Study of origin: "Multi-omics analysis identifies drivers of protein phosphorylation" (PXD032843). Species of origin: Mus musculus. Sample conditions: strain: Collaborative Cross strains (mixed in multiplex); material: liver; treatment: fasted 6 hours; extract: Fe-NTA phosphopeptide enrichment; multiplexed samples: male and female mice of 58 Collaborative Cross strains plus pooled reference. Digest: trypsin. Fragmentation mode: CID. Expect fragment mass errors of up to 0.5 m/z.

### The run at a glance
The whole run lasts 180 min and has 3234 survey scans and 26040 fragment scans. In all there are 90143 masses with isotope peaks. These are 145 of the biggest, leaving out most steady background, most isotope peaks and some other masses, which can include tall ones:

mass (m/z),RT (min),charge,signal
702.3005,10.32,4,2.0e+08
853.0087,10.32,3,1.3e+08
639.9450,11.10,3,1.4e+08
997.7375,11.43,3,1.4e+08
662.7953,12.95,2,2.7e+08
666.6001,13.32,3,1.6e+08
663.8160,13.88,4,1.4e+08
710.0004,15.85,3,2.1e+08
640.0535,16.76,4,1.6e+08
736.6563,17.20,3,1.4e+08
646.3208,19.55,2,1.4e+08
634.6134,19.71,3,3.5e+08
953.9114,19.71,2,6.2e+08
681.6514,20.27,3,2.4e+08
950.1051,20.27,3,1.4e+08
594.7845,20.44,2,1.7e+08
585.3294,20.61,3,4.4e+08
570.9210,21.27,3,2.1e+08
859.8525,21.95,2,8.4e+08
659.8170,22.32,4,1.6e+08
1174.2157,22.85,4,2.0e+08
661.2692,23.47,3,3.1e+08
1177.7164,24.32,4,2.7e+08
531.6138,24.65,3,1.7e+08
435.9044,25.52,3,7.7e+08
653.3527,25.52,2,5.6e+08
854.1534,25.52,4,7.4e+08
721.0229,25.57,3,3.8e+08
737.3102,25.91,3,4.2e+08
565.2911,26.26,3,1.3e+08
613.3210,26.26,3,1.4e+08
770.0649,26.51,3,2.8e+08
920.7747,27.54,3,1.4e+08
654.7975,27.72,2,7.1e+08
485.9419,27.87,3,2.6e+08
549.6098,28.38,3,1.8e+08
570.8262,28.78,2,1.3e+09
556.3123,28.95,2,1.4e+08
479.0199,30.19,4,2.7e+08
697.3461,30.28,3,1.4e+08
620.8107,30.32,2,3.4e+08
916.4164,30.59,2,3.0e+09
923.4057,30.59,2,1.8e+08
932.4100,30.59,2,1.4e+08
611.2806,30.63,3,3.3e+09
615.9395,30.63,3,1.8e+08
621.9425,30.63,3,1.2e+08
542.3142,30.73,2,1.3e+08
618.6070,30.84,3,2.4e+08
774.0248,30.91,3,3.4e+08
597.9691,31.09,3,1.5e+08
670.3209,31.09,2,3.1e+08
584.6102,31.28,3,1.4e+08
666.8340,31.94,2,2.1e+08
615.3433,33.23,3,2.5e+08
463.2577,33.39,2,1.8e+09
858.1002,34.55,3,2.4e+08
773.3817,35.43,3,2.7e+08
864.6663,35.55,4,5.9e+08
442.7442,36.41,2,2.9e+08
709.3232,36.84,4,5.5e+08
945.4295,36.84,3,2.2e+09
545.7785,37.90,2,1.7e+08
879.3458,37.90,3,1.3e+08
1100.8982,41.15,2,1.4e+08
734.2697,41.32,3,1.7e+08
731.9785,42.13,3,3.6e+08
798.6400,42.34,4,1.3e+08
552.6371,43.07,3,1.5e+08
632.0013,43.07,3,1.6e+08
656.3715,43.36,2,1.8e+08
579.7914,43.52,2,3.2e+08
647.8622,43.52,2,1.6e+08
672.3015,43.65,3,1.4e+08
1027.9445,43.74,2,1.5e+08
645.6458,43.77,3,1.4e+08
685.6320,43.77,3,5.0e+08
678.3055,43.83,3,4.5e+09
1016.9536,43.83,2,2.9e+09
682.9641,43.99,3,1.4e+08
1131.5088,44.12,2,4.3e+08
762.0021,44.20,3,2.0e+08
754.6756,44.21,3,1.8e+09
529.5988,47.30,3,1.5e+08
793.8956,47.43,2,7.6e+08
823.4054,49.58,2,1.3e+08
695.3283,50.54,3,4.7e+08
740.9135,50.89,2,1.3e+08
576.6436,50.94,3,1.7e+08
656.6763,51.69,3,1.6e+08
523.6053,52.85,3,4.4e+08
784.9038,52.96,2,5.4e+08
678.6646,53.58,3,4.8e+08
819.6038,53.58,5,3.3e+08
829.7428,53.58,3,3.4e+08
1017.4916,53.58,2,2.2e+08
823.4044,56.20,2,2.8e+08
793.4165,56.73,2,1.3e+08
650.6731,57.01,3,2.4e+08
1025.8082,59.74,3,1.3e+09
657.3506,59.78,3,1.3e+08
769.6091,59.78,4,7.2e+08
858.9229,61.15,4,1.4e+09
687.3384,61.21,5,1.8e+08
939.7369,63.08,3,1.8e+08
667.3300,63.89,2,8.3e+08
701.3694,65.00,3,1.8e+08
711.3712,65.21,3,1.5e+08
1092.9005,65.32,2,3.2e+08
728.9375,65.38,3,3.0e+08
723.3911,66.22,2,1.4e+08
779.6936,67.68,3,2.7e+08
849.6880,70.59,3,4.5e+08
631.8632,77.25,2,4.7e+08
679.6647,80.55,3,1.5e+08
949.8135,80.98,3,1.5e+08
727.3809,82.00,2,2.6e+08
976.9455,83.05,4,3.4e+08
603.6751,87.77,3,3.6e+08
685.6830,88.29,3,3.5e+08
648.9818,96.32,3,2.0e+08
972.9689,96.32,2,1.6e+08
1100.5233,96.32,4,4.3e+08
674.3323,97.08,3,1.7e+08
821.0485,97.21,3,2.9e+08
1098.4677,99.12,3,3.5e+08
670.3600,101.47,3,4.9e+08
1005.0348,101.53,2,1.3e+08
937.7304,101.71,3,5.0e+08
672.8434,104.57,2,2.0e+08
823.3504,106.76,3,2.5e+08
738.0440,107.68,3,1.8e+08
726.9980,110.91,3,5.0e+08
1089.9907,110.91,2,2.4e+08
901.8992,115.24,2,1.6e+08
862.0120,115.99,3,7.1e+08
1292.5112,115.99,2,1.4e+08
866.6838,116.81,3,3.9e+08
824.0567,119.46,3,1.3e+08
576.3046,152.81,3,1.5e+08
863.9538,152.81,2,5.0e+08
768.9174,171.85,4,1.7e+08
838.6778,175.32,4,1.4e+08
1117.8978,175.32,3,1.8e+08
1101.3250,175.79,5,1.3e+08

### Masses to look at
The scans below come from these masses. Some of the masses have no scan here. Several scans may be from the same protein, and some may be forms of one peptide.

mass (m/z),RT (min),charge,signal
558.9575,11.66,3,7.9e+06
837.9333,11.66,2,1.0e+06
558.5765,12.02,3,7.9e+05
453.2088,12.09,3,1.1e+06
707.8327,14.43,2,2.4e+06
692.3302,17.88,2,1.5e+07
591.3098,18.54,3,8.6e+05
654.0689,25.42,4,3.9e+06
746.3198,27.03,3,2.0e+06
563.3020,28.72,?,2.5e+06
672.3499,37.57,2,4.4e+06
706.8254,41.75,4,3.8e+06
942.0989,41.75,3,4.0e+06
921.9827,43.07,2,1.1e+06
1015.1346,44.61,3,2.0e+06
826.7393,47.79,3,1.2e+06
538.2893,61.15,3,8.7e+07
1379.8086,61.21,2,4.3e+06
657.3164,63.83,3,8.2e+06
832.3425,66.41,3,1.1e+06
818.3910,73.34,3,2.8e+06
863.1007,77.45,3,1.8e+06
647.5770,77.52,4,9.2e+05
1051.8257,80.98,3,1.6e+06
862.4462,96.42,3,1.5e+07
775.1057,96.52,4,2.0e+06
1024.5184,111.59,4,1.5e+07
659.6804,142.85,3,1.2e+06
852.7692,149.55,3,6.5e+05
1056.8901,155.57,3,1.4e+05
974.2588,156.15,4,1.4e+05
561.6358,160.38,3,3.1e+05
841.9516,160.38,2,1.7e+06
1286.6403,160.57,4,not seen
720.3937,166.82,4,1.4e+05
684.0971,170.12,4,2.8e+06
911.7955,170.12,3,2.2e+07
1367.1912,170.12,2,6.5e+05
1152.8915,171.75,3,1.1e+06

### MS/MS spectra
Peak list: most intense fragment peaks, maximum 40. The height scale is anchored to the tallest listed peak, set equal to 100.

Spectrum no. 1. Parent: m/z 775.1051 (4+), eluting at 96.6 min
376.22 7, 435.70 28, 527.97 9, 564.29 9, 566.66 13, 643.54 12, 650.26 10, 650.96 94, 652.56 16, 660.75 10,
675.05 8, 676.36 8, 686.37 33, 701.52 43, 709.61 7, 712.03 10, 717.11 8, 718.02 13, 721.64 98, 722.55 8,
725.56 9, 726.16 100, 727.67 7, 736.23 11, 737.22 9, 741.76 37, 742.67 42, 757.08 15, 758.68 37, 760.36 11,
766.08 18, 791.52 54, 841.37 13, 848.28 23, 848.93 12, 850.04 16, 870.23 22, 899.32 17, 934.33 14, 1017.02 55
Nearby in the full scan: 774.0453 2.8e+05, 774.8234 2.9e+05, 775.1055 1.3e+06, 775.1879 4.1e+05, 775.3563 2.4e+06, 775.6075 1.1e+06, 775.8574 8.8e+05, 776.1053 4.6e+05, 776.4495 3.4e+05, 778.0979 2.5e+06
Rank 1: [TMT6plex]-RSQS[Phospho]S[Phospho]S[Phospho]QGDNPLAPGYLPPHYK[TMT6plex]
Certainty: very weak, 30%
Other possibilities: [TMT6plex]-RS[Phospho]QSS[Phospho]S[Phospho]QGDNPLAPGYLPPHYK[TMT6plex] (very weak, 25%); [TMT6plex]-RS[Phospho]QS[Phospho]S[Phospho]SQGDNPLAPGYLPPHYK[TMT6plex] (very weak, 15%); [TMT6plex]-RS[Phospho]QS[Phospho]SS[Phospho]QGDNPLAPGYLPPHYK[TMT6plex] (very weak, 15%)
The peaks do not settle the modification site.
Peak annotations, assuming the first:
650.96	y9^2
791.52	y12^2
742.67	y11^2
758.68	b10^2 or b11-98^2
686.37	y10^2
899.32	b13^2 or b14-98^2
934.33	y15^2
848.93	y13^2
676.36	y3
376.22	y1
709.61	b10-98^2

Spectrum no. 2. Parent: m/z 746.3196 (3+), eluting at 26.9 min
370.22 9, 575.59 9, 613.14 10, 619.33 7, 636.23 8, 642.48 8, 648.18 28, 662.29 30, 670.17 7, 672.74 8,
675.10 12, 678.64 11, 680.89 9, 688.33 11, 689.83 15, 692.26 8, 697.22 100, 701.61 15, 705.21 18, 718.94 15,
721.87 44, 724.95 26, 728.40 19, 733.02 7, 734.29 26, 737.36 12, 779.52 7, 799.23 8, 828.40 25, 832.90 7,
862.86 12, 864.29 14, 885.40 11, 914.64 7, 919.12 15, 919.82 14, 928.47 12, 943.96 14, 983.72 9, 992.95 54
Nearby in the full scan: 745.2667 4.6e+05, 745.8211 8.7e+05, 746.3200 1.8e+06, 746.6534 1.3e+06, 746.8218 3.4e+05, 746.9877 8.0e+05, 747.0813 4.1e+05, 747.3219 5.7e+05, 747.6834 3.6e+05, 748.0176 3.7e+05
Rank 1: [TMT6plex]-AS[Phospho]PALGSGHHDGSGDSLEM[Oxidation]S
Certainty: strong, 95%
Other possibilities: -
Peak annotations:
697.22	y6
992.95	b18^2
721.87	b14-98^2
828.40	b15^2
689.83	b12-18^2
943.96	b18-98^2
862.86	b16-18^2
928.47	b17^2
885.40	y18^2
613.14	b10^2
370.22	b2-98
672.74	y13^2
636.23	b4
670.17	b11^2
779.52	b15-98^2

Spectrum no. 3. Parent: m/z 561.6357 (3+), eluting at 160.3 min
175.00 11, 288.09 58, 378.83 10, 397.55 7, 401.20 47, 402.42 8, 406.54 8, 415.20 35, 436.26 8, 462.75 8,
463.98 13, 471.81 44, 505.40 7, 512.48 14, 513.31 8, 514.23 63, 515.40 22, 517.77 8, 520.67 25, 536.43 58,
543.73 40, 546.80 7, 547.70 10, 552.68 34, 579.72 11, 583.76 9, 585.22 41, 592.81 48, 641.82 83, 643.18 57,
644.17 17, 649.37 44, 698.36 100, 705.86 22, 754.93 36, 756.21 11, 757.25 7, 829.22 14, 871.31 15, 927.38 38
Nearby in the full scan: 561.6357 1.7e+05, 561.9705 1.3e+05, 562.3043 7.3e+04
Rank 1: [TMT6plex]-S[Phospho]LGSSADLELLLR
Certainty: weak, 45%
Other possibilities: [TMT6plex]-SLGS[Phospho]SADLELLLR (weak, 40%); [TMT6plex]-SLGSS[Phospho]ADLELLLR (very weak, 10%)
The peaks do not settle the modification site.
Peak annotations, assuming the first:
698.36	b11^2
641.82	b10^2
514.23	y4
536.43	b9-98^2
288.09	y2
643.18	y5
592.81	b10-98^2
401.20	y3
649.37	b11-98^2
471.81	y8^2 or b8-98^2
585.22	b9^2
927.38	b7
754.93	b12^2
415.20	b7-98^2
520.67	b8^2
705.86	b12-98^2
644.17	y5 13C
871.31	y7
829.22	b7-98
463.98	b7^2
756.21	y6
175.00	y1
378.83	y6^2
462.75	y8-18^2
406.54	b6^2
436.26	y7^2
757.25	y6 13C
397.55	b6-18^2

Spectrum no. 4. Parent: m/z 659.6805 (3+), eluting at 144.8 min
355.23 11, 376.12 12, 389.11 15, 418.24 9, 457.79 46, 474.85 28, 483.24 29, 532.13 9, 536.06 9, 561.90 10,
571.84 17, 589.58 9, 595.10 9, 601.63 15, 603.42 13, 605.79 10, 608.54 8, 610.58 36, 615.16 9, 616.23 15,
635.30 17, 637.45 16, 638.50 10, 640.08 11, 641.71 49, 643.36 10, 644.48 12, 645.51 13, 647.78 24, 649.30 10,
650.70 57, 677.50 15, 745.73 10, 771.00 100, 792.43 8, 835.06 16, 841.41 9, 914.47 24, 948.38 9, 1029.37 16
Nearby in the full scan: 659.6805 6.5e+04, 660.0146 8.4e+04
Rank 1: [TMT6plex]-GNAS[Phospho]PVLDPSDLILTR
Certainty: strong, 90%
Other possibilities: -
Peak annotations:
457.79	y8^2
483.24	b8-98^2
914.47	y8
571.84	y10^2 or b9-18^2
835.06	b6
1029.37	y9
389.11	y3
745.73	b13-98^2
615.16	y5 or b10-18^2
532.13	b8^2 or b9-98^2
948.38	b7

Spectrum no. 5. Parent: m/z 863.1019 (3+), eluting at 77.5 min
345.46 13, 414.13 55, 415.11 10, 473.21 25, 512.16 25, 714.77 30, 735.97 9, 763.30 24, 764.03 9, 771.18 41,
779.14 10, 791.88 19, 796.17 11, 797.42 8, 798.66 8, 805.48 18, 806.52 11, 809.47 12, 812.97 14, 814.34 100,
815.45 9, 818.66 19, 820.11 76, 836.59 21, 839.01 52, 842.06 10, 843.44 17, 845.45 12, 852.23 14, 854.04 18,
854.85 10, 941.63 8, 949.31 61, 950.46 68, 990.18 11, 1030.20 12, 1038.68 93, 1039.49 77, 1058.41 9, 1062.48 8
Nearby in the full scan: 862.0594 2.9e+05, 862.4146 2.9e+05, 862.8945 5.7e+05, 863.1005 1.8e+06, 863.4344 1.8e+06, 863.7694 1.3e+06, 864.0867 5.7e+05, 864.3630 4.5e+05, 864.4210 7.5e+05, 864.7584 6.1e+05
Rank 1: [TMT6plex]-DS[Phospho]PPPEGLGTHQLPYSEPK[TMT6plex]
Certainty: very strong, 98%
Other possibilities: -
Peak annotations:
1038.68	y17^2
820.11	b13^2
949.31	y6
414.13	b2-98
771.18	b13-98^2
714.77	y10^2
512.16	b2
473.21	y2
763.30	b12^2
852.23	y5
990.18	y16^2
415.11	b2-98 13C
1058.41	b17^2
1062.48	y7
941.63	y15^2

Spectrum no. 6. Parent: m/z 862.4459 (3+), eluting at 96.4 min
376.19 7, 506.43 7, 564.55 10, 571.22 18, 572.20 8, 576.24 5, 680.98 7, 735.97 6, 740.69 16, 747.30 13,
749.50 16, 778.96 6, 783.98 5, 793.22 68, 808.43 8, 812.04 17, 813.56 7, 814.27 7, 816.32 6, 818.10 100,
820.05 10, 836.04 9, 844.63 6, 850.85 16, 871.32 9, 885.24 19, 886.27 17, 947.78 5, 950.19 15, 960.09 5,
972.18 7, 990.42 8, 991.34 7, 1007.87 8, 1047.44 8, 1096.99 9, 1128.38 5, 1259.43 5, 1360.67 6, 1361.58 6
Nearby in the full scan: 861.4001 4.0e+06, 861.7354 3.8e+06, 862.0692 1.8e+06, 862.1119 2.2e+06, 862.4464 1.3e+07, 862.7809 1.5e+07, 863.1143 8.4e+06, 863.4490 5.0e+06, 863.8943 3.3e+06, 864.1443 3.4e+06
Rank 1: [TMT6plex]-LIDSSGSASVLTHSSS[Phospho]GNSLK[TMT6plex]
Certainty: weak, 45%
Other possibilities: [TMT6plex]-LIDSSGSASVLTHS[Phospho]SSGNSLK[TMT6plex] (very weak, 35%); [TMT6plex]-LIDSSGSASVLTHSS[Phospho]SGNSLK[TMT6plex] (very weak, 15%)
The peaks do not settle the modification site.
Peak annotations, assuming the first:
793.22	b14^2
571.22	b3
749.50	b13^2
747.30	y5
564.55	y9-98^2 or b10-18^2
871.32	b7-18 or b16-98^2
1096.99	b20-17^2 or b20-18^2
990.42	y8-98
572.20	b3 13C
1007.87	y18^2
1047.44	b9
376.19	y1
813.56	y13^2
680.98	b12^2
1360.67	b12
816.32	y6-98
1361.58	b12 13C
783.98	b14-18^2
1259.43	b11
576.24	y3

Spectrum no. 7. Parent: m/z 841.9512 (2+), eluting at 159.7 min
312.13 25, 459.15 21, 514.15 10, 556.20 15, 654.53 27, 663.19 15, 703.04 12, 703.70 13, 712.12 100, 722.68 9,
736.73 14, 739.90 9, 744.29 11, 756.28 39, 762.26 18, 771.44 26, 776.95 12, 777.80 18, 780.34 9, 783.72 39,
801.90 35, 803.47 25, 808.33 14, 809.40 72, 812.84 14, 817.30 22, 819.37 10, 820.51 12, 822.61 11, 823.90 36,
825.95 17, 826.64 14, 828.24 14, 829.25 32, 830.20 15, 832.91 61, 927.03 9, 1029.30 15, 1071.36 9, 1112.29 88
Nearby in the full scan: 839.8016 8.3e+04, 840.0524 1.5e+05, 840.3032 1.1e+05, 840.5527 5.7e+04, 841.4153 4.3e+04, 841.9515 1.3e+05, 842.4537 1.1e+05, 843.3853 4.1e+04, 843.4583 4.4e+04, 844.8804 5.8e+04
Rank 1: [TMT6plex]-SLGS[Phospho]SADLELLLR
Certainty: moderate, 70%
Other possibilities: [TMT6plex]-S[Phospho]LGSSADLELLLR (very weak, 15%); [TMT6plex]-SLGSS[Phospho]ADLELLLR (very weak, 5%)
The peaks do not settle the modification site.
Peak annotations, assuming the first:
832.91	p-18^2
756.28	y6
829.25	b7-98
654.53	b4
459.15	a3
830.20	b7-98 13C
556.20	b4-98
514.15	y4
1071.36	b9-98

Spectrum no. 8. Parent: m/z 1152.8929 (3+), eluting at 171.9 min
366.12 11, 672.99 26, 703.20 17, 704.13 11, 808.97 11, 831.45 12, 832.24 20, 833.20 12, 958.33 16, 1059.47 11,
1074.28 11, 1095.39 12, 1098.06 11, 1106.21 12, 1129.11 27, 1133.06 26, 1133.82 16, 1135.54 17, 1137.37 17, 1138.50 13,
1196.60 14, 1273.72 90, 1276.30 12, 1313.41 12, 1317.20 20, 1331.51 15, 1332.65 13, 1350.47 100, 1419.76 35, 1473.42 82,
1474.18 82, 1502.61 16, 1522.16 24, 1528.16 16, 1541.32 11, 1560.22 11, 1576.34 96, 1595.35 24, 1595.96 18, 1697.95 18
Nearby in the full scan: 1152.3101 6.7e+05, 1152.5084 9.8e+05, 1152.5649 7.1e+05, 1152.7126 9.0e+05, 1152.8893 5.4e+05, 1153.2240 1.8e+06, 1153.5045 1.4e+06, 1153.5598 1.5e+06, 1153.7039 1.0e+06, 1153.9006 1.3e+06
Rank 1: [TMT6plex]-EGSLSPASVSSDTLS[Phospho]DLGISGLQDGLAFHMR
Certainty: very weak, 10%
Other possibilities: [TMT6plex]-EGSLSPASVS[Phospho]SDTLSDLGISGLQDGLAFHMR (very weak, 10%); [TMT6plex]-EGSLS[Phospho]PASVSSDTLSDLGISGLQDGLAFHMR (very weak, 10%); [TMT6plex]-EGSLSPASVSS[Phospho]DTLSDLGISGLQDGLAFHMR (very weak, 10%)
The peaks do not settle the modification site.
Peak annotations, assuming the first:
1576.34	b29^2
1135.54	b21^2
703.20	b5
958.33	b8
1331.51	y12
1332.65	y12 13C
1313.41	b24^2 or y12-18
831.45	y7
1098.06	b20-18^2
1074.28	y9

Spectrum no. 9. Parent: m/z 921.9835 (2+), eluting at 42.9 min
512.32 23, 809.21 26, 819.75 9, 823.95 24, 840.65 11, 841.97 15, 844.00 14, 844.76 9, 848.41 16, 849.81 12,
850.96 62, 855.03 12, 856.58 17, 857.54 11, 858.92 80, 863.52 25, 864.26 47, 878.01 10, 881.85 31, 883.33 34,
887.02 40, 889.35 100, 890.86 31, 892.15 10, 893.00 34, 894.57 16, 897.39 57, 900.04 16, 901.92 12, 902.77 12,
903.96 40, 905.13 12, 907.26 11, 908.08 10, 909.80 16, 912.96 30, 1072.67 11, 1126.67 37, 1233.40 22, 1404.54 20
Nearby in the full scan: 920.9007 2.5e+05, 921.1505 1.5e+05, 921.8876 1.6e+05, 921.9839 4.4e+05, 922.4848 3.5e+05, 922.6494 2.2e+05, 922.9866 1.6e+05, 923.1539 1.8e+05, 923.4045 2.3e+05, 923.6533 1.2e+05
Rank 1: [TMT6plex]-RGS[Phospho]PTTGLMEQK[TMT6plex]
Certainty: weak, 55%
Other possibilities: -
Peak annotations:
912.96	p-18^2
512.32	b3-98

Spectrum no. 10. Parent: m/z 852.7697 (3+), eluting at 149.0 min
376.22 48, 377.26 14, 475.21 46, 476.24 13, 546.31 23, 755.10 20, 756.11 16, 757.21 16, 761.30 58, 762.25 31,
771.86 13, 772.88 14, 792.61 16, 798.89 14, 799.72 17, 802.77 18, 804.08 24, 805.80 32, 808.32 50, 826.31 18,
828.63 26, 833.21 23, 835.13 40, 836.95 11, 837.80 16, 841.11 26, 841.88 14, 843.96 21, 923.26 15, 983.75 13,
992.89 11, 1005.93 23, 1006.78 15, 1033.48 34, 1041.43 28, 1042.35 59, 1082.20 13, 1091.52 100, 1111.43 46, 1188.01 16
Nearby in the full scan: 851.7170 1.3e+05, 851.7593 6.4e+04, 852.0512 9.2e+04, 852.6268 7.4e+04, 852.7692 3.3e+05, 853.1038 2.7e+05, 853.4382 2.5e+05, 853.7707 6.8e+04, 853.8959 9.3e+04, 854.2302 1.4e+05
Rank 1: [TMT6plex]-VTFALPDDEAEDTS[Phospho]PLAVK[TMT6plex]
Certainty: weak, 60%
Other possibilities: [TMT6plex]-VTFALPDDEAEDT[Phospho]SPLAVK[TMT6plex] (very weak, 25%)
The peaks do not settle the modification site.
Peak annotations, assuming the first:
1042.35	b18-98^2
761.30	b5
808.32	b13-18^2
376.22	y1
475.21	y2
762.25	b5 13C
1041.43	b17^2 or y8-98
546.31	y3
1005.93	b16^2
792.61	y12^2
923.26	y6
377.26	y1 13C
476.24	y2 13C
1082.20	b18-18^2
992.89	b17-98^2

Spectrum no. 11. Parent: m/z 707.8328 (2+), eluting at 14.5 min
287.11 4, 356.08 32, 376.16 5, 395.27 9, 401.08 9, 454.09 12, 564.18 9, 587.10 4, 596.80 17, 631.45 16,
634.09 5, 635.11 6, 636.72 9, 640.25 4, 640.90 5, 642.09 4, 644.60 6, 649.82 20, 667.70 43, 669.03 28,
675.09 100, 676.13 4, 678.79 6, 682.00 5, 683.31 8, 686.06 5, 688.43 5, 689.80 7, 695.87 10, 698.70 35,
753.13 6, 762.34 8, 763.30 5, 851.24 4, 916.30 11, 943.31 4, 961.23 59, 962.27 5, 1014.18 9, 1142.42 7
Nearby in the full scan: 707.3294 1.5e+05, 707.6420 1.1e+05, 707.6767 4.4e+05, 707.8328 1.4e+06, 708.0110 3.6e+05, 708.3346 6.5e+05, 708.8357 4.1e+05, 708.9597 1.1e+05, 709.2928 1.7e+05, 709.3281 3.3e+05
Rank 1: [TMT6plex]-GS[Phospho]PTQAYPER
Certainty: very strong, 99%
Other possibilities: -
Peak annotations:
961.23	y8
698.70	p-18^2
356.08	b2-98
454.09	b2
916.30	b7-98
401.08	y3
1014.18	b7
564.18	y4
762.34	b5-18
1142.42	b9-98
753.13	b6-98
962.27	y8 13C
634.09	b4-18
943.31	y8-18
287.11	b1
851.24	b6

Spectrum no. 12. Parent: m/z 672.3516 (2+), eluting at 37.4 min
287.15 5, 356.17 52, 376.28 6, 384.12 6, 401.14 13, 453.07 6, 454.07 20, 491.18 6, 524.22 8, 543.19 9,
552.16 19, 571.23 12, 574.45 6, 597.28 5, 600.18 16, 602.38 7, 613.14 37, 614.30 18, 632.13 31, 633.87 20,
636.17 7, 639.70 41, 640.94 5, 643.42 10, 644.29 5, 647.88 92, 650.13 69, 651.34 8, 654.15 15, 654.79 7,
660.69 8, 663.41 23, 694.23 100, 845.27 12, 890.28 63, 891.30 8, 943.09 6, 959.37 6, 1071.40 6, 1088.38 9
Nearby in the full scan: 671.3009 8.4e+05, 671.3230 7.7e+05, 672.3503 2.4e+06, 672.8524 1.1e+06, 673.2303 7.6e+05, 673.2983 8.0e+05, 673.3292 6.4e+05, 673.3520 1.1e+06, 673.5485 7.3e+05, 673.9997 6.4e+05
Rank 1: [TMT6plex]-GS[Phospho]PVPPVPER
Certainty: strong, 95%
Other possibilities: -
Peak annotations:
694.23	y6
650.13	b4
890.28	y8
356.17	b2-98
632.13	b4-18
663.41	p-18^2
454.07	b2
552.16	b4-98
401.14	y3
845.27	b7-98
891.30	y8 13C
384.12	y3-17
1071.40	b9-98
959.37	y9-98
453.07	b3-98
287.15	b1
597.28	y5

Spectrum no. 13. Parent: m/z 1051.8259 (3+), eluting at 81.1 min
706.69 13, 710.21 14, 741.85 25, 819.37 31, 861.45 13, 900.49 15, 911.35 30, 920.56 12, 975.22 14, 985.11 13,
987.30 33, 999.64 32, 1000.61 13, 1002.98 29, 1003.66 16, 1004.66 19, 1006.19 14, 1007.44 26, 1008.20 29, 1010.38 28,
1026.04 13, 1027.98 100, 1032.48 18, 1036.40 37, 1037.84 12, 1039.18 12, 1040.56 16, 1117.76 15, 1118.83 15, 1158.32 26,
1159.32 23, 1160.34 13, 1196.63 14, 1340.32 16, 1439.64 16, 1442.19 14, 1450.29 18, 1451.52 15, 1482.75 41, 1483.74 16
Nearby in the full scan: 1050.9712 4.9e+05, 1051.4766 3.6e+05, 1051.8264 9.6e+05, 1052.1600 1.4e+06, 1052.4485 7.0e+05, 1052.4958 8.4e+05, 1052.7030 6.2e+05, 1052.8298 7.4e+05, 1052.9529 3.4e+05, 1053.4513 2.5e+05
Rank 1: [TMT6plex]-EEATYGVWAERDS[Phospho]DEERPSFGGK[TMT6plex]
Certainty: weak, 45%
Other possibilities: [TMT6plex]-EEATYGVWAERDSDEERPS[Phospho]FGGK[TMT6plex] (very weak, 35%); [TMT6plex]-EEAT[Phospho]YGVWAERDSDEERPSFGGK[TMT6plex] (very weak, 5%)
The peaks do not settle the modification site.
Peak annotations, assuming the first:
819.37	b12^2
1039.18	y16-98^2

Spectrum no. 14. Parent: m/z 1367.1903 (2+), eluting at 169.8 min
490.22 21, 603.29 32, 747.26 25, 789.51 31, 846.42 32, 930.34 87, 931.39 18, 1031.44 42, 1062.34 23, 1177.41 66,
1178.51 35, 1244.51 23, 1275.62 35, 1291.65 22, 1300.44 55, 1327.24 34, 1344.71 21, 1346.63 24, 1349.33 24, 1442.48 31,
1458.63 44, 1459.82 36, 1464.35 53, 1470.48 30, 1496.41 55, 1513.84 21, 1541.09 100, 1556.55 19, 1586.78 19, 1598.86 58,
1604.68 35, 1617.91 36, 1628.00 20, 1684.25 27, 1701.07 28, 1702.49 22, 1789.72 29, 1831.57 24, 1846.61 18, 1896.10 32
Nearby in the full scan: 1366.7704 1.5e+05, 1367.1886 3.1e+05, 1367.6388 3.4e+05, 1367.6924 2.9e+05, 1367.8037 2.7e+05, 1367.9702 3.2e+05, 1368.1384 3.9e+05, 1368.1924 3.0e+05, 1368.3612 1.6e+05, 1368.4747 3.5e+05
Rank 1: [TMT6plex]-FIIGSVSEDNS[Phospho]EDEISNLVK[TMT6plex]
Certainty: very strong, 99%
Other possibilities: -
Peak annotations:
1177.41	b9
1458.63	b11 or y11-98
1031.44	y7
1275.62	y9
1604.68	b13-98
1178.51	b9 13C
846.42	b6
603.29	b3
789.51	y5
1442.48	y10
1789.72	y14-98
747.26	b5
1831.57	b14
1062.34	b8
1291.65	b10
1702.49	b13
1344.71	y10-98
490.22	b2
1556.55	y11
1846.61	b15-98

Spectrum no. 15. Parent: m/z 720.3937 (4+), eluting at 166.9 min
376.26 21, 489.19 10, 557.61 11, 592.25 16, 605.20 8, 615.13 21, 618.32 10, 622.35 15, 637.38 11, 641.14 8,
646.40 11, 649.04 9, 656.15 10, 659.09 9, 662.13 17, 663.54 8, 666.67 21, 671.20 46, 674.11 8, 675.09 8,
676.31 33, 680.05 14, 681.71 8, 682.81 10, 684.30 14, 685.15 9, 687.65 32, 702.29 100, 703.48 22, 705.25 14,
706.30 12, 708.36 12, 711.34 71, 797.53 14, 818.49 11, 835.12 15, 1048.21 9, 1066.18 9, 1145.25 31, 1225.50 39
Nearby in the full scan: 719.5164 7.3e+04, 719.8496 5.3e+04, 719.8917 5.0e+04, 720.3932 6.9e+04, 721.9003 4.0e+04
Rank 1: unassigned

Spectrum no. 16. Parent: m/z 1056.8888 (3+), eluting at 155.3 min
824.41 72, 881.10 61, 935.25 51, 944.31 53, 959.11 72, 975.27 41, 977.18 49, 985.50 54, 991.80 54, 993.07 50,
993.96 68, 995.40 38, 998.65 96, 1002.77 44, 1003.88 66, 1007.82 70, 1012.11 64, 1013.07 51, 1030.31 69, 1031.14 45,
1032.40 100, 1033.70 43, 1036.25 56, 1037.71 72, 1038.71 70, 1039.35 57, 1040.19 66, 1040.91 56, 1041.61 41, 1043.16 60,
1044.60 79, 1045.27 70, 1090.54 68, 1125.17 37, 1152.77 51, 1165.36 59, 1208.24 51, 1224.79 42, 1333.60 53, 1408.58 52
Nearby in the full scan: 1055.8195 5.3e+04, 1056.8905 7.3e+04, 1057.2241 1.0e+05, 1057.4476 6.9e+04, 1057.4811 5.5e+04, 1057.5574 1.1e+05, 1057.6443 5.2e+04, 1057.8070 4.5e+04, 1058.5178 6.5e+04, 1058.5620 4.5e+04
Rank 1: no confident match

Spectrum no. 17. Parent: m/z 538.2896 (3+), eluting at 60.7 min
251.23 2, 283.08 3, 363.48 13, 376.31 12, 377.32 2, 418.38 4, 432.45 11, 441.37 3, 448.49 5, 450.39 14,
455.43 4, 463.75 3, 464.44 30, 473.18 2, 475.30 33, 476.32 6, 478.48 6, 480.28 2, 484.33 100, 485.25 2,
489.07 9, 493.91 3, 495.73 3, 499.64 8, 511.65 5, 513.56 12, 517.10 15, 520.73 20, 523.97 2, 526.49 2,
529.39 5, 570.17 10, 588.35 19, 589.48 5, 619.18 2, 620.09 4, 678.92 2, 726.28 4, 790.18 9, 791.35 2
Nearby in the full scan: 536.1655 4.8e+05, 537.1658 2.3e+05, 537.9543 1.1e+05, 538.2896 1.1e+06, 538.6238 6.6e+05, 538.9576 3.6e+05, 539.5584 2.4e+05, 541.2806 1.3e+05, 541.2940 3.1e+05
Rank 1: [TMT6plex]-S[Phospho]SM[Oxidation]SGLHLVK[TMT6plex]
Certainty: very weak, 35%
Other possibilities: [TMT6plex]-SSM[Oxidation]S[Phospho]GLHLVK[TMT6plex] (very weak, 30%); [TMT6plex]-SS[Phospho]M[Oxidation]SGLHLVK[TMT6plex] (very weak, 30%)
The peaks do not settle the modification site.
Peak annotations, assuming the first:
484.33	b2
475.30	y2
464.44	b7-98^2
520.73	b8-98^2
588.35	y3
363.48	y4^2
376.31	y1
513.56	b7^2
570.17	b8^2 or b9-98^2
476.32	y2 13C
448.49	y6^2
589.48	y3 13C
485.25	b2 13C
377.32	y1 13C

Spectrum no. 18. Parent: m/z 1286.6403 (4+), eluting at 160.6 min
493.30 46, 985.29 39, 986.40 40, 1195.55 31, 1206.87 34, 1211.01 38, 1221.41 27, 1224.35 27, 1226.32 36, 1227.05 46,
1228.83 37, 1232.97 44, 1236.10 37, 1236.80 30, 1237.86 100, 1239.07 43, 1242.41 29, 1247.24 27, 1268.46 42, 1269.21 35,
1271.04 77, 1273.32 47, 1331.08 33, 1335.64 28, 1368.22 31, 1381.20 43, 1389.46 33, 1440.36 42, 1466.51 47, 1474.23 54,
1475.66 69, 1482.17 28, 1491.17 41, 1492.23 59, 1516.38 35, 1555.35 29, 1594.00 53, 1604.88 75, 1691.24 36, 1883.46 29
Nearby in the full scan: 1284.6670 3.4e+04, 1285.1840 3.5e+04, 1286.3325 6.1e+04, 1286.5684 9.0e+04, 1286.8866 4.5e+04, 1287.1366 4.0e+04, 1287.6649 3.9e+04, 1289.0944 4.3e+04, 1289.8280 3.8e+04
Rank 1: unassigned

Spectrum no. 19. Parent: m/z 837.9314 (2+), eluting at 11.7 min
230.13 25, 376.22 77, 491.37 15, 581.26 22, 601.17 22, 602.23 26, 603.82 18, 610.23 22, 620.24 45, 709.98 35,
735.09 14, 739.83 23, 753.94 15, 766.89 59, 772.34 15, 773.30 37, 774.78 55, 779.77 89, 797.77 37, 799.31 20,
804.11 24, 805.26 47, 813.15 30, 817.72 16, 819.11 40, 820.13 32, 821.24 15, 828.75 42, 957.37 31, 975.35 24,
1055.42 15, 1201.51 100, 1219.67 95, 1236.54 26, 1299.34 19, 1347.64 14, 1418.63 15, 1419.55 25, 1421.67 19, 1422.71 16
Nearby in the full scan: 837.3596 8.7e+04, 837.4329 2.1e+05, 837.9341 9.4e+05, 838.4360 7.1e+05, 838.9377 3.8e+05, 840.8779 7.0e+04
Rank 1: [TMT6plex]-GEK[TMT6plex]S[Phospho]DEDK[TMT6plex]
Certainty: strong, 95%
Other possibilities: -
Peak annotations:
1201.51	b7-98
376.22	y1
620.24	y3
828.75	p-18^2
773.30	b3
957.37	b5-98
602.23	y3-18
581.26	y6-98^2
601.17	b7-98^2
1299.34	b7
491.37	y2
1055.42	b5
735.09	y4

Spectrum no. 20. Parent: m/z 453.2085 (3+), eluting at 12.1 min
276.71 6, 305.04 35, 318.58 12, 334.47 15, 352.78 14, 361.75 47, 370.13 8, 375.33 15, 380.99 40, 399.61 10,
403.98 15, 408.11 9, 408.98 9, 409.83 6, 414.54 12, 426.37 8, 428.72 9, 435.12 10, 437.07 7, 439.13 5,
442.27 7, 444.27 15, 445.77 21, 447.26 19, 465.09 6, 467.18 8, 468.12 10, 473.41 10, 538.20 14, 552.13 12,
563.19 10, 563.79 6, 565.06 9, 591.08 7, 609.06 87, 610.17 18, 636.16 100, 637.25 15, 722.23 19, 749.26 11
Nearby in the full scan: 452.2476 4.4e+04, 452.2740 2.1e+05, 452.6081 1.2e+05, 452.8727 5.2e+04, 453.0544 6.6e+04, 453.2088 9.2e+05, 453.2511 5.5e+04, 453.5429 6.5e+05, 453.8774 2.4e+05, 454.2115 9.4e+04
Rank 1: [TMT6plex]-AS[Phospho]PALGSGHHD
Certainty: very strong, 99%
Other possibilities: -
Peak annotations:
636.16	b4
609.06	y6
361.75	y7^2
305.04	y6^2
445.77	y9^2
722.23	y7
610.17	y6 13C
637.25	b4 13C
375.33	b5^2
538.20	b4-98
552.13	y5
749.26	b5
468.12	b2
408.11	y3
467.18	b3-98
370.13	b2-98
591.08	y6-18
563.79	b10-98^2
276.71	y5^2
465.09	y4

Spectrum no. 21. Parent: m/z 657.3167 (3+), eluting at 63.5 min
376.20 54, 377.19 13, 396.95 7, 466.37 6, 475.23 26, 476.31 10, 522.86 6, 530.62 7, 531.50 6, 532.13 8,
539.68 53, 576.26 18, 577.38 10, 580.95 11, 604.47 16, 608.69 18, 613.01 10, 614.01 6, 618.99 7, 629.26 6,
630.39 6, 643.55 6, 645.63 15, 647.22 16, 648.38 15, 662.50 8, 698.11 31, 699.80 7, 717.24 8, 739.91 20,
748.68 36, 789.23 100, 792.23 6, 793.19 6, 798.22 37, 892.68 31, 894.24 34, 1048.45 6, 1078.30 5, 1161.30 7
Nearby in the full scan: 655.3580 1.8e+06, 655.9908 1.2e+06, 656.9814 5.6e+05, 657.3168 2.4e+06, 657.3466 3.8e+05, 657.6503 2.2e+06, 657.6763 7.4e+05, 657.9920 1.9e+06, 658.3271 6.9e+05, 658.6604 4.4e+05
Rank 1: [TMT6plex]-SSSS[Phospho]C[Carbamidomethyl]NDLYATVK[TMT6plex]
Certainty: very weak, 25%
Other possibilities: [TMT6plex]-SSS[Phospho]SC[Carbamidomethyl]NDLYATVK[TMT6plex] (very weak, 25%); [TMT6plex]-SS[Phospho]SSC[Carbamidomethyl]NDLYATVK[TMT6plex] (very weak, 20%); [TMT6plex]-S[Phospho]SSSC[Carbamidomethyl]NDLYATVK[TMT6plex] (very weak, 15%)
The peaks do not settle the modification site.
Peak annotations, assuming the first:
376.20	y1
798.22	b12^2
748.68	b11^2 or b12-98^2
698.11	b10^2
475.23	y2
576.26	y3
647.22	y4
377.19	y1 13C
580.95	b8^2
613.01	b9-98^2
476.31	y2 13C
532.13	b8-98^2
662.50	b9^2
630.39	y4-17
629.26	y4-18

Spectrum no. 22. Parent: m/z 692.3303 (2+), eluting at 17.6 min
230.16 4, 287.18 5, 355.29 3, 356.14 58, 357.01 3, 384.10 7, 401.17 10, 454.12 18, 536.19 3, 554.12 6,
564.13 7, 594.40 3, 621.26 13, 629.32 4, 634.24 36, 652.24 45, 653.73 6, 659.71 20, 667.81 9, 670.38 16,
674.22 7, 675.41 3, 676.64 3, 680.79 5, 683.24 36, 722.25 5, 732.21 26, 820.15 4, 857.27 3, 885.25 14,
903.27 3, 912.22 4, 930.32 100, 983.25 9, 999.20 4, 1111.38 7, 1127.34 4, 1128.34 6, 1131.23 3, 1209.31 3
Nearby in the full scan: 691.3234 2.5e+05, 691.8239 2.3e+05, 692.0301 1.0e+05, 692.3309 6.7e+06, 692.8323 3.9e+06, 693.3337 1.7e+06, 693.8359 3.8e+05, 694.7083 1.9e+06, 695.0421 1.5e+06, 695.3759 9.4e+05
Rank 1: [TMT6plex]-GS[Phospho]PTPAYPER
Certainty: very strong, 99%
Other possibilities: -
Peak annotations:
930.32	y8
356.14	b2-98
652.24	b4
634.24	b4-18
683.24	p-18^2
732.21	y6
454.12	b2
885.25	b7-98
401.17	y3
983.25	b7
384.10	y3-17
1111.38	b9-98
564.13	y4
554.12	b4-98
287.18	b1
722.25	b6-98
912.22	y8-18
999.20	y9-98
820.15	b6
1209.31	b9
357.01	b2-98 13C

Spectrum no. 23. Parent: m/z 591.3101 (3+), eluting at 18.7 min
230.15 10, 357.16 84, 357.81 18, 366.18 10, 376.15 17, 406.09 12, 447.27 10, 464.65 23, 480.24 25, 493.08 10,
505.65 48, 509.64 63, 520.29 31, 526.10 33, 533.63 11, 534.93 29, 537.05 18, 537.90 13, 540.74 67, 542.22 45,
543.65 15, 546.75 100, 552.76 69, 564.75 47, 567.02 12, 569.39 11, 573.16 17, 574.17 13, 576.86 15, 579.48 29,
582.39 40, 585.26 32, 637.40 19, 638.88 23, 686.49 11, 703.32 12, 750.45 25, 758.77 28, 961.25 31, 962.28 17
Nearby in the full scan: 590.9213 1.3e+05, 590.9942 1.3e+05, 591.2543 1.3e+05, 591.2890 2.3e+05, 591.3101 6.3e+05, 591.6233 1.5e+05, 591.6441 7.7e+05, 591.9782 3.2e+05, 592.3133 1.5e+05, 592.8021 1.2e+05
Rank 1: [TMT6plex]-K[TMT6plex]GS[Phospho]PTQAYPER
Certainty: very strong, 98%
Other possibilities: -
Peak annotations:
357.16	b3-98^2
505.65	b5^2
564.75	y9^2
585.26	p-18^3
520.29	b6-98^2
961.25	y8
750.45	b10-98^2
637.40	b8-98^2
962.28	y8 13C
406.09	b4-98^2 or b3^2
569.39	b6^2
686.49	b8^2

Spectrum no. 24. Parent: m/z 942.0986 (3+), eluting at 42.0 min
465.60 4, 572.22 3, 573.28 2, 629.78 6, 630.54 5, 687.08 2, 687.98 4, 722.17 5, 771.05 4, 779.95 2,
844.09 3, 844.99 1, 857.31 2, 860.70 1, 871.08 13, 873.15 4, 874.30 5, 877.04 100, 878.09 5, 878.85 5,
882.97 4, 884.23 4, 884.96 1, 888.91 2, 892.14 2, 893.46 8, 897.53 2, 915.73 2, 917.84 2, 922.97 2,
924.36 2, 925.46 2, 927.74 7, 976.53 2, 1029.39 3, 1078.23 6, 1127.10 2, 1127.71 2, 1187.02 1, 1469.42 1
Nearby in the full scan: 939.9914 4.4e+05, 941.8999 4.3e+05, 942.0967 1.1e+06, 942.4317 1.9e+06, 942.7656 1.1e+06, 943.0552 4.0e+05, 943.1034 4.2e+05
Rank 1: [TMT6plex]-GAAEEADS[Phospho]EDS[Phospho]DAEEK[TMT6plex]PVK[TMT6plex]
Certainty: strong, 90%
Other possibilities: -
Peak annotations:
1078.23	b16-98^2
629.78	y7^2
873.15	b7
771.05	y9^2
572.22	y3
844.09	y11-98^2
687.08	b5

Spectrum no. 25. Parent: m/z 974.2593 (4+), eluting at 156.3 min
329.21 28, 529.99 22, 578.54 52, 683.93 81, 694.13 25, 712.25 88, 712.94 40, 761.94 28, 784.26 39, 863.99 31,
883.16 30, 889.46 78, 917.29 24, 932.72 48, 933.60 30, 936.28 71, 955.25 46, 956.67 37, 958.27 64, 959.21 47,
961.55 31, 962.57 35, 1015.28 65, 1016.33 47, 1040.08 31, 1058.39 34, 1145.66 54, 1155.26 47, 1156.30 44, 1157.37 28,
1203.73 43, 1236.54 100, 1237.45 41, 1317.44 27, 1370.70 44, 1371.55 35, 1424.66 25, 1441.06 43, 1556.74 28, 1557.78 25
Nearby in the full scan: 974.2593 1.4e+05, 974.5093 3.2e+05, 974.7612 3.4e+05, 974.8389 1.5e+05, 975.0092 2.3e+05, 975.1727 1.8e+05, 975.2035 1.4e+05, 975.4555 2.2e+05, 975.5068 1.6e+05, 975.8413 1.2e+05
Rank 1: [TMT6plex]-SPPAAAAYGPPLTPQPSPLSELPQAAPPPGS[Phospho]PTLPGR
Certainty: moderate, 80%
Other possibilities: [TMT6plex]-SPPAAAAYGPPLTPQPSPLSELPQAAPPPGSPT[Phospho]LPGR (very weak, 5%)
The peaks do not settle the modification site.
Peak annotations, assuming the first:
1236.54	y24^2
1015.28	b9
958.27	b8
1016.33	b9 13C
1155.26	y11
959.21	b8 13C
1370.70	b26^2
1058.39	y10
863.99	y8
761.94	y15^2
329.21	y3
1424.66	y15-98
917.29	y18-18^2 or b17^2
529.99	y10^2

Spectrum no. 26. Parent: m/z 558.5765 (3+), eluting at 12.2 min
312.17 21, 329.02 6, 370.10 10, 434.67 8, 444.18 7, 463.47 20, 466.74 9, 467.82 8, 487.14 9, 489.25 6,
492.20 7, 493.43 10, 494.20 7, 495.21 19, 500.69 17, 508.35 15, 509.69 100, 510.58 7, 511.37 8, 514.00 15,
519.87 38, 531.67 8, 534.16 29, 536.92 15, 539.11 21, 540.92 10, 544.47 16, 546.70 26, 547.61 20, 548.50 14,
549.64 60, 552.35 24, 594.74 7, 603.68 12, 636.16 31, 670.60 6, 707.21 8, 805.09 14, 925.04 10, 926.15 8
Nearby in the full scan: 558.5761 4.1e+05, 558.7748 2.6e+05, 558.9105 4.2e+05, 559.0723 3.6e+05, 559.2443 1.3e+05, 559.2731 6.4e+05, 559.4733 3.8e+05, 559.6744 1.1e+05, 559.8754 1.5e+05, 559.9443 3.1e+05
Rank 1: [TMT6plex]-AS[Phospho]PALGSGHHDGSGD
Certainty: very weak, 35%
Other possibilities: -
Peak annotations:
519.87	y11^2
636.16	b4
463.47	y10^2
495.21	b9-98^2 or b13^3
544.47	b9^2
603.68	y13^2 or b10-18^2
370.10	b2-98
434.67	y9^2
594.74	y13-18^2
670.60	b11^2

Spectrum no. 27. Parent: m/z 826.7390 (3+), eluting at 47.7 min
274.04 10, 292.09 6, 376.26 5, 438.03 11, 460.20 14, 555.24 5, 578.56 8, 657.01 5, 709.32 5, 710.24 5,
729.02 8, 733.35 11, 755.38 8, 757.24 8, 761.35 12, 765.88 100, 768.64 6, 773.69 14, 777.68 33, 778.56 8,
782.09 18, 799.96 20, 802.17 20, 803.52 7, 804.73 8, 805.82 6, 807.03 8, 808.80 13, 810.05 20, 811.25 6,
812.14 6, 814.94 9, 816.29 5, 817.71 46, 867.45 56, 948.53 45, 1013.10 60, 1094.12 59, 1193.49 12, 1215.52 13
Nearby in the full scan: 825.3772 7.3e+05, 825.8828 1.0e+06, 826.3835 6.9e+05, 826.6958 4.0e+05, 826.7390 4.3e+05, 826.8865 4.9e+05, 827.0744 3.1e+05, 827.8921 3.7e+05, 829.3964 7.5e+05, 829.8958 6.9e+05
Rank 1: [Acetyl]-APPVPGAVSGGS[Phospho]GEVDELFDVK[TMT6plex]
Certainty: strong, 85%
Other possibilities: [Acetyl]-APPVPGAVS[Phospho]GGSGEVDELFDVK[TMT6plex] (very weak, 5%)
The peaks do not settle the modification site.
Peak annotations, assuming the first:
765.88	b17-98^2
802.17	y12^2
782.09	y13-98^2
773.69	y11^2
1193.49	y8
814.94	b17^2
376.26	y1

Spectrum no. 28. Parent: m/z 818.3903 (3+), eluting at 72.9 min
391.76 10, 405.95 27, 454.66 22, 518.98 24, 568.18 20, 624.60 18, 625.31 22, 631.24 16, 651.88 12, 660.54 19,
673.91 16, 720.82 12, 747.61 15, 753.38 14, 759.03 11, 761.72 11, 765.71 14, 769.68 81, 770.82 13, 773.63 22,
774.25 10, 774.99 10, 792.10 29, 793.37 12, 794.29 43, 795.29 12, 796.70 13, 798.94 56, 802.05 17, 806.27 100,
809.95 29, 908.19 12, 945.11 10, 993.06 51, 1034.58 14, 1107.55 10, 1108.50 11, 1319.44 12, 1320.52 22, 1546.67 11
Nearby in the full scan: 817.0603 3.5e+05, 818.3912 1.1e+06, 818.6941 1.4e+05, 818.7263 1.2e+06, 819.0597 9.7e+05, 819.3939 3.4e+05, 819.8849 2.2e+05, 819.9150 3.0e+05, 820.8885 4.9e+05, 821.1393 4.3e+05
Rank 1: [TMT6plex]-RPS[Phospho]EEPEPDYEAIQTLNR
Certainty: strong, 90%
Other possibilities: -
Peak annotations:
806.27	b12-98^2
405.95	b5-98^2
518.98	b7-98^2
773.63	y13^2
625.31	b9-98^2
454.66	b5^2 or b6-98^2
568.18	b7^2
660.54	y11^2
631.24	y5
673.91	b9^2
1034.58	y17^2
1319.44	y11
1107.55	y9

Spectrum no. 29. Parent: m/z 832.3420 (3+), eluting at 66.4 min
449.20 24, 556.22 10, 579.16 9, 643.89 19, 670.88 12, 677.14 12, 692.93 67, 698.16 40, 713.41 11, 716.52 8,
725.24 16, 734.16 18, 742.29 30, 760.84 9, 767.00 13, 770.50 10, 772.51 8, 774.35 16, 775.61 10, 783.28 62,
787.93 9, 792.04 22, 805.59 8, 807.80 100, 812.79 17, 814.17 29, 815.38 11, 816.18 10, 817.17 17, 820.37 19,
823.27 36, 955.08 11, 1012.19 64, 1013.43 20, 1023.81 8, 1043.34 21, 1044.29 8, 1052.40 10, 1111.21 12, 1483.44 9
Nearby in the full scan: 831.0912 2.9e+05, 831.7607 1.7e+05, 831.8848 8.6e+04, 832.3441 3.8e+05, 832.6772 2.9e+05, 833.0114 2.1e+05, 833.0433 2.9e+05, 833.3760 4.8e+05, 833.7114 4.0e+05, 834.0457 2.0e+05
Rank 1: [TMT6plex]-EDEEES[Phospho]LNEVGYDDIGGC[Carbamidomethyl]R
Certainty: strong, 90%
Other possibilities: -
Peak annotations:
692.93	b9^2
1012.19	y9
742.29	b10^2
449.20	y4
792.04	y7
1043.34	b7-98 or b16-18^2
643.89	b9-98^2
734.16	y13^2
725.24	y13-18^2
677.14	y6
1111.21	y10
955.08	y8
556.22	y10^2
770.50	b11^2
1052.40	b16^2
1483.44	b10
1023.81	b15^2

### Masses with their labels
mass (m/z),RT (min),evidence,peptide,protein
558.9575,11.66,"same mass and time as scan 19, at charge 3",[TMT6plex]-GEK[TMT6plex]S[Phospho]DEDK[TMT6plex],Tomm70
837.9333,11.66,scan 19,[TMT6plex]-GEK[TMT6plex]S[Phospho]DEDK[TMT6plex],Tomm70
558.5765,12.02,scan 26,[TMT6plex]-AS[Phospho]PALGSGHHDGSGD (only a guess),"Tomm70, if the peptide is right"
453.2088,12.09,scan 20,[TMT6plex]-AS[Phospho]PALGSGHHD,Tomm70
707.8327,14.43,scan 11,[TMT6plex]-GS[Phospho]PTQAYPER,Fam83h
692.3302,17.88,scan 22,[TMT6plex]-GS[Phospho]PTPAYPER,Fam83h
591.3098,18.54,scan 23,[TMT6plex]-K[TMT6plex]GS[Phospho]PTQAYPER,Fam83h
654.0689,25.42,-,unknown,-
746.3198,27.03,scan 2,[TMT6plex]-AS[Phospho]PALGSGHHDGSGDSLEM[Oxidation]S,Tomm70
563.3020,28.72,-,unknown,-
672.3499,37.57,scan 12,[TMT6plex]-GS[Phospho]PVPPVPER,Fam83h
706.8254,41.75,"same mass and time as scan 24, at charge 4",[TMT6plex]-GAAEEADS[Phospho]EDS[Phospho]DAEEK[TMT6plex]PVK[TMT6plex],Tfip11
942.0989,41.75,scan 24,[TMT6plex]-GAAEEADS[Phospho]EDS[Phospho]DAEEK[TMT6plex]PVK[TMT6plex],Tfip11
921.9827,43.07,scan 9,[TMT6plex]-RGS[Phospho]PTTGLMEQK[TMT6plex] (uncertain),"Fam83h, if the peptide is right"
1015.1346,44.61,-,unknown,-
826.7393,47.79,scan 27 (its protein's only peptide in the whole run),[Acetyl]-APPVPGAVSGGS[Phospho]GEVDELFDVK[TMT6plex] (site uncertain),Cope (rests on one peptide)
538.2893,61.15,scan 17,[TMT6plex]-S[Phospho]SM[Oxidation]SGLHLVK[TMT6plex] (site uncertain),Acaca
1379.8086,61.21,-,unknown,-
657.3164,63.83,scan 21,[TMT6plex]-SSSS[Phospho]C[Carbamidomethyl]NDLYATVK[TMT6plex] (site uncertain),Pag1
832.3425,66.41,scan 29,[TMT6plex]-EDEEES[Phospho]LNEVGYDDIGGC[Carbamidomethyl]R,Vcp
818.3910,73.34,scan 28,[TMT6plex]-RPS[Phospho]EEPEPDYEAIQTLNR,Pag1
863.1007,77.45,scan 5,[TMT6plex]-DS[Phospho]PPPEGLGTHQLPYSEPK[TMT6plex],Fam83h
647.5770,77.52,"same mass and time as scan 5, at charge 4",[TMT6plex]-DS[Phospho]PPPEGLGTHQLPYSEPK[TMT6plex],Fam83h
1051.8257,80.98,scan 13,[TMT6plex]-EEATYGVWAERDS[Phospho]DEERPSFGGK[TMT6plex] (site uncertain),Tfip11
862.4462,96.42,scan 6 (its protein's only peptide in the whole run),[TMT6plex]-LIDSSGSASVLTHSSS[Phospho]GNSLK[TMT6plex] (site uncertain),Osbpl9 (rests on one peptide)
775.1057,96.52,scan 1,[TMT6plex]-RSQS[Phospho]S[Phospho]S[Phospho]QGDNPLAPGYLPPHYK[TMT6plex] (site uncertain),Fam83h
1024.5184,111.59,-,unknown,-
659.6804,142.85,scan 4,[TMT6plex]-GNAS[Phospho]PVLDPSDLILTR,Gpn1
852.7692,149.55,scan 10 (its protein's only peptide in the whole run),[TMT6plex]-VTFALPDDEAEDTS[Phospho]PLAVK[TMT6plex] (site uncertain),Mphosph10 (rests on one peptide)
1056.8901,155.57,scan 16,unknown,-
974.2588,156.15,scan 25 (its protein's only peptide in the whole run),[TMT6plex]-SPPAAAAYGPPLTPQPSPLSELPQAAPPPGS[Phospho]PTLPGR (site uncertain),Mrtfa (rests on one peptide)
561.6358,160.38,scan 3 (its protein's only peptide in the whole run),[TMT6plex]-S[Phospho]LGSSADLELLLR (site uncertain),Slc35c2 (rests on one peptide)
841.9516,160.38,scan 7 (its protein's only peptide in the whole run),[TMT6plex]-SLGS[Phospho]SADLELLLR (site uncertain),Slc35c2 (rests on one peptide)
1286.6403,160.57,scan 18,unknown,-
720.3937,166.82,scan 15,unknown,-
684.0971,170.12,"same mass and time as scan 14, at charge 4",[TMT6plex]-FIIGSVSEDNS[Phospho]EDEISNLVK[TMT6plex],Acaca
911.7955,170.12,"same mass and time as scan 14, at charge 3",[TMT6plex]-FIIGSVSEDNS[Phospho]EDEISNLVK[TMT6plex],Acaca
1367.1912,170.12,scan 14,[TMT6plex]-FIIGSVSEDNS[Phospho]EDEISNLVK[TMT6plex],Acaca
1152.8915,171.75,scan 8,[TMT6plex]-EGSLSPASVSSDTLS[Phospho]DLGISGLQDGLAFHMR (only a guess),"Acaca, if the peptide is right"

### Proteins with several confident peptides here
- Scans 1, 5, 11, 12, 22 and 23: 6 peptides of Protein FAM83H (Fam83h, Q148V8). These scans cover residues 4-25, 840-858, 870-879, 902-912 and 947-956 of its 1209 residues. Scan 9 may belong here too.
- Scans 2, 19 and 20: 3 peptides of Mitochondrial import receptor subunit TOM70 (Tomm70, Q9CZW5). These scans cover residues 93-112 and 279-286 of its 611 residues. Scan 26 may belong here too.
- Scans 13 and 24: 2 peptides of Tuftelin-interacting protein 11 (Tfip11, Q9ERA6). These scans cover residues 48-70 and 89-107 of its 838 residues.
- Scans 14 and 17: 2 peptides of Acetyl-CoA carboxylase 1 (Acaca, Q5SWU9). These scans cover residues 19-38 and 76-85 of its 2345 residues. Scan 8 may belong here too.
- Scans 21 and 28: 2 peptides of Phosphoprotein associated with glycosphingolipid-enriched microdomains 1 (Pag1, Q3U1F9). These scans cover residues 348-360 and 377-394 of its 429 residues.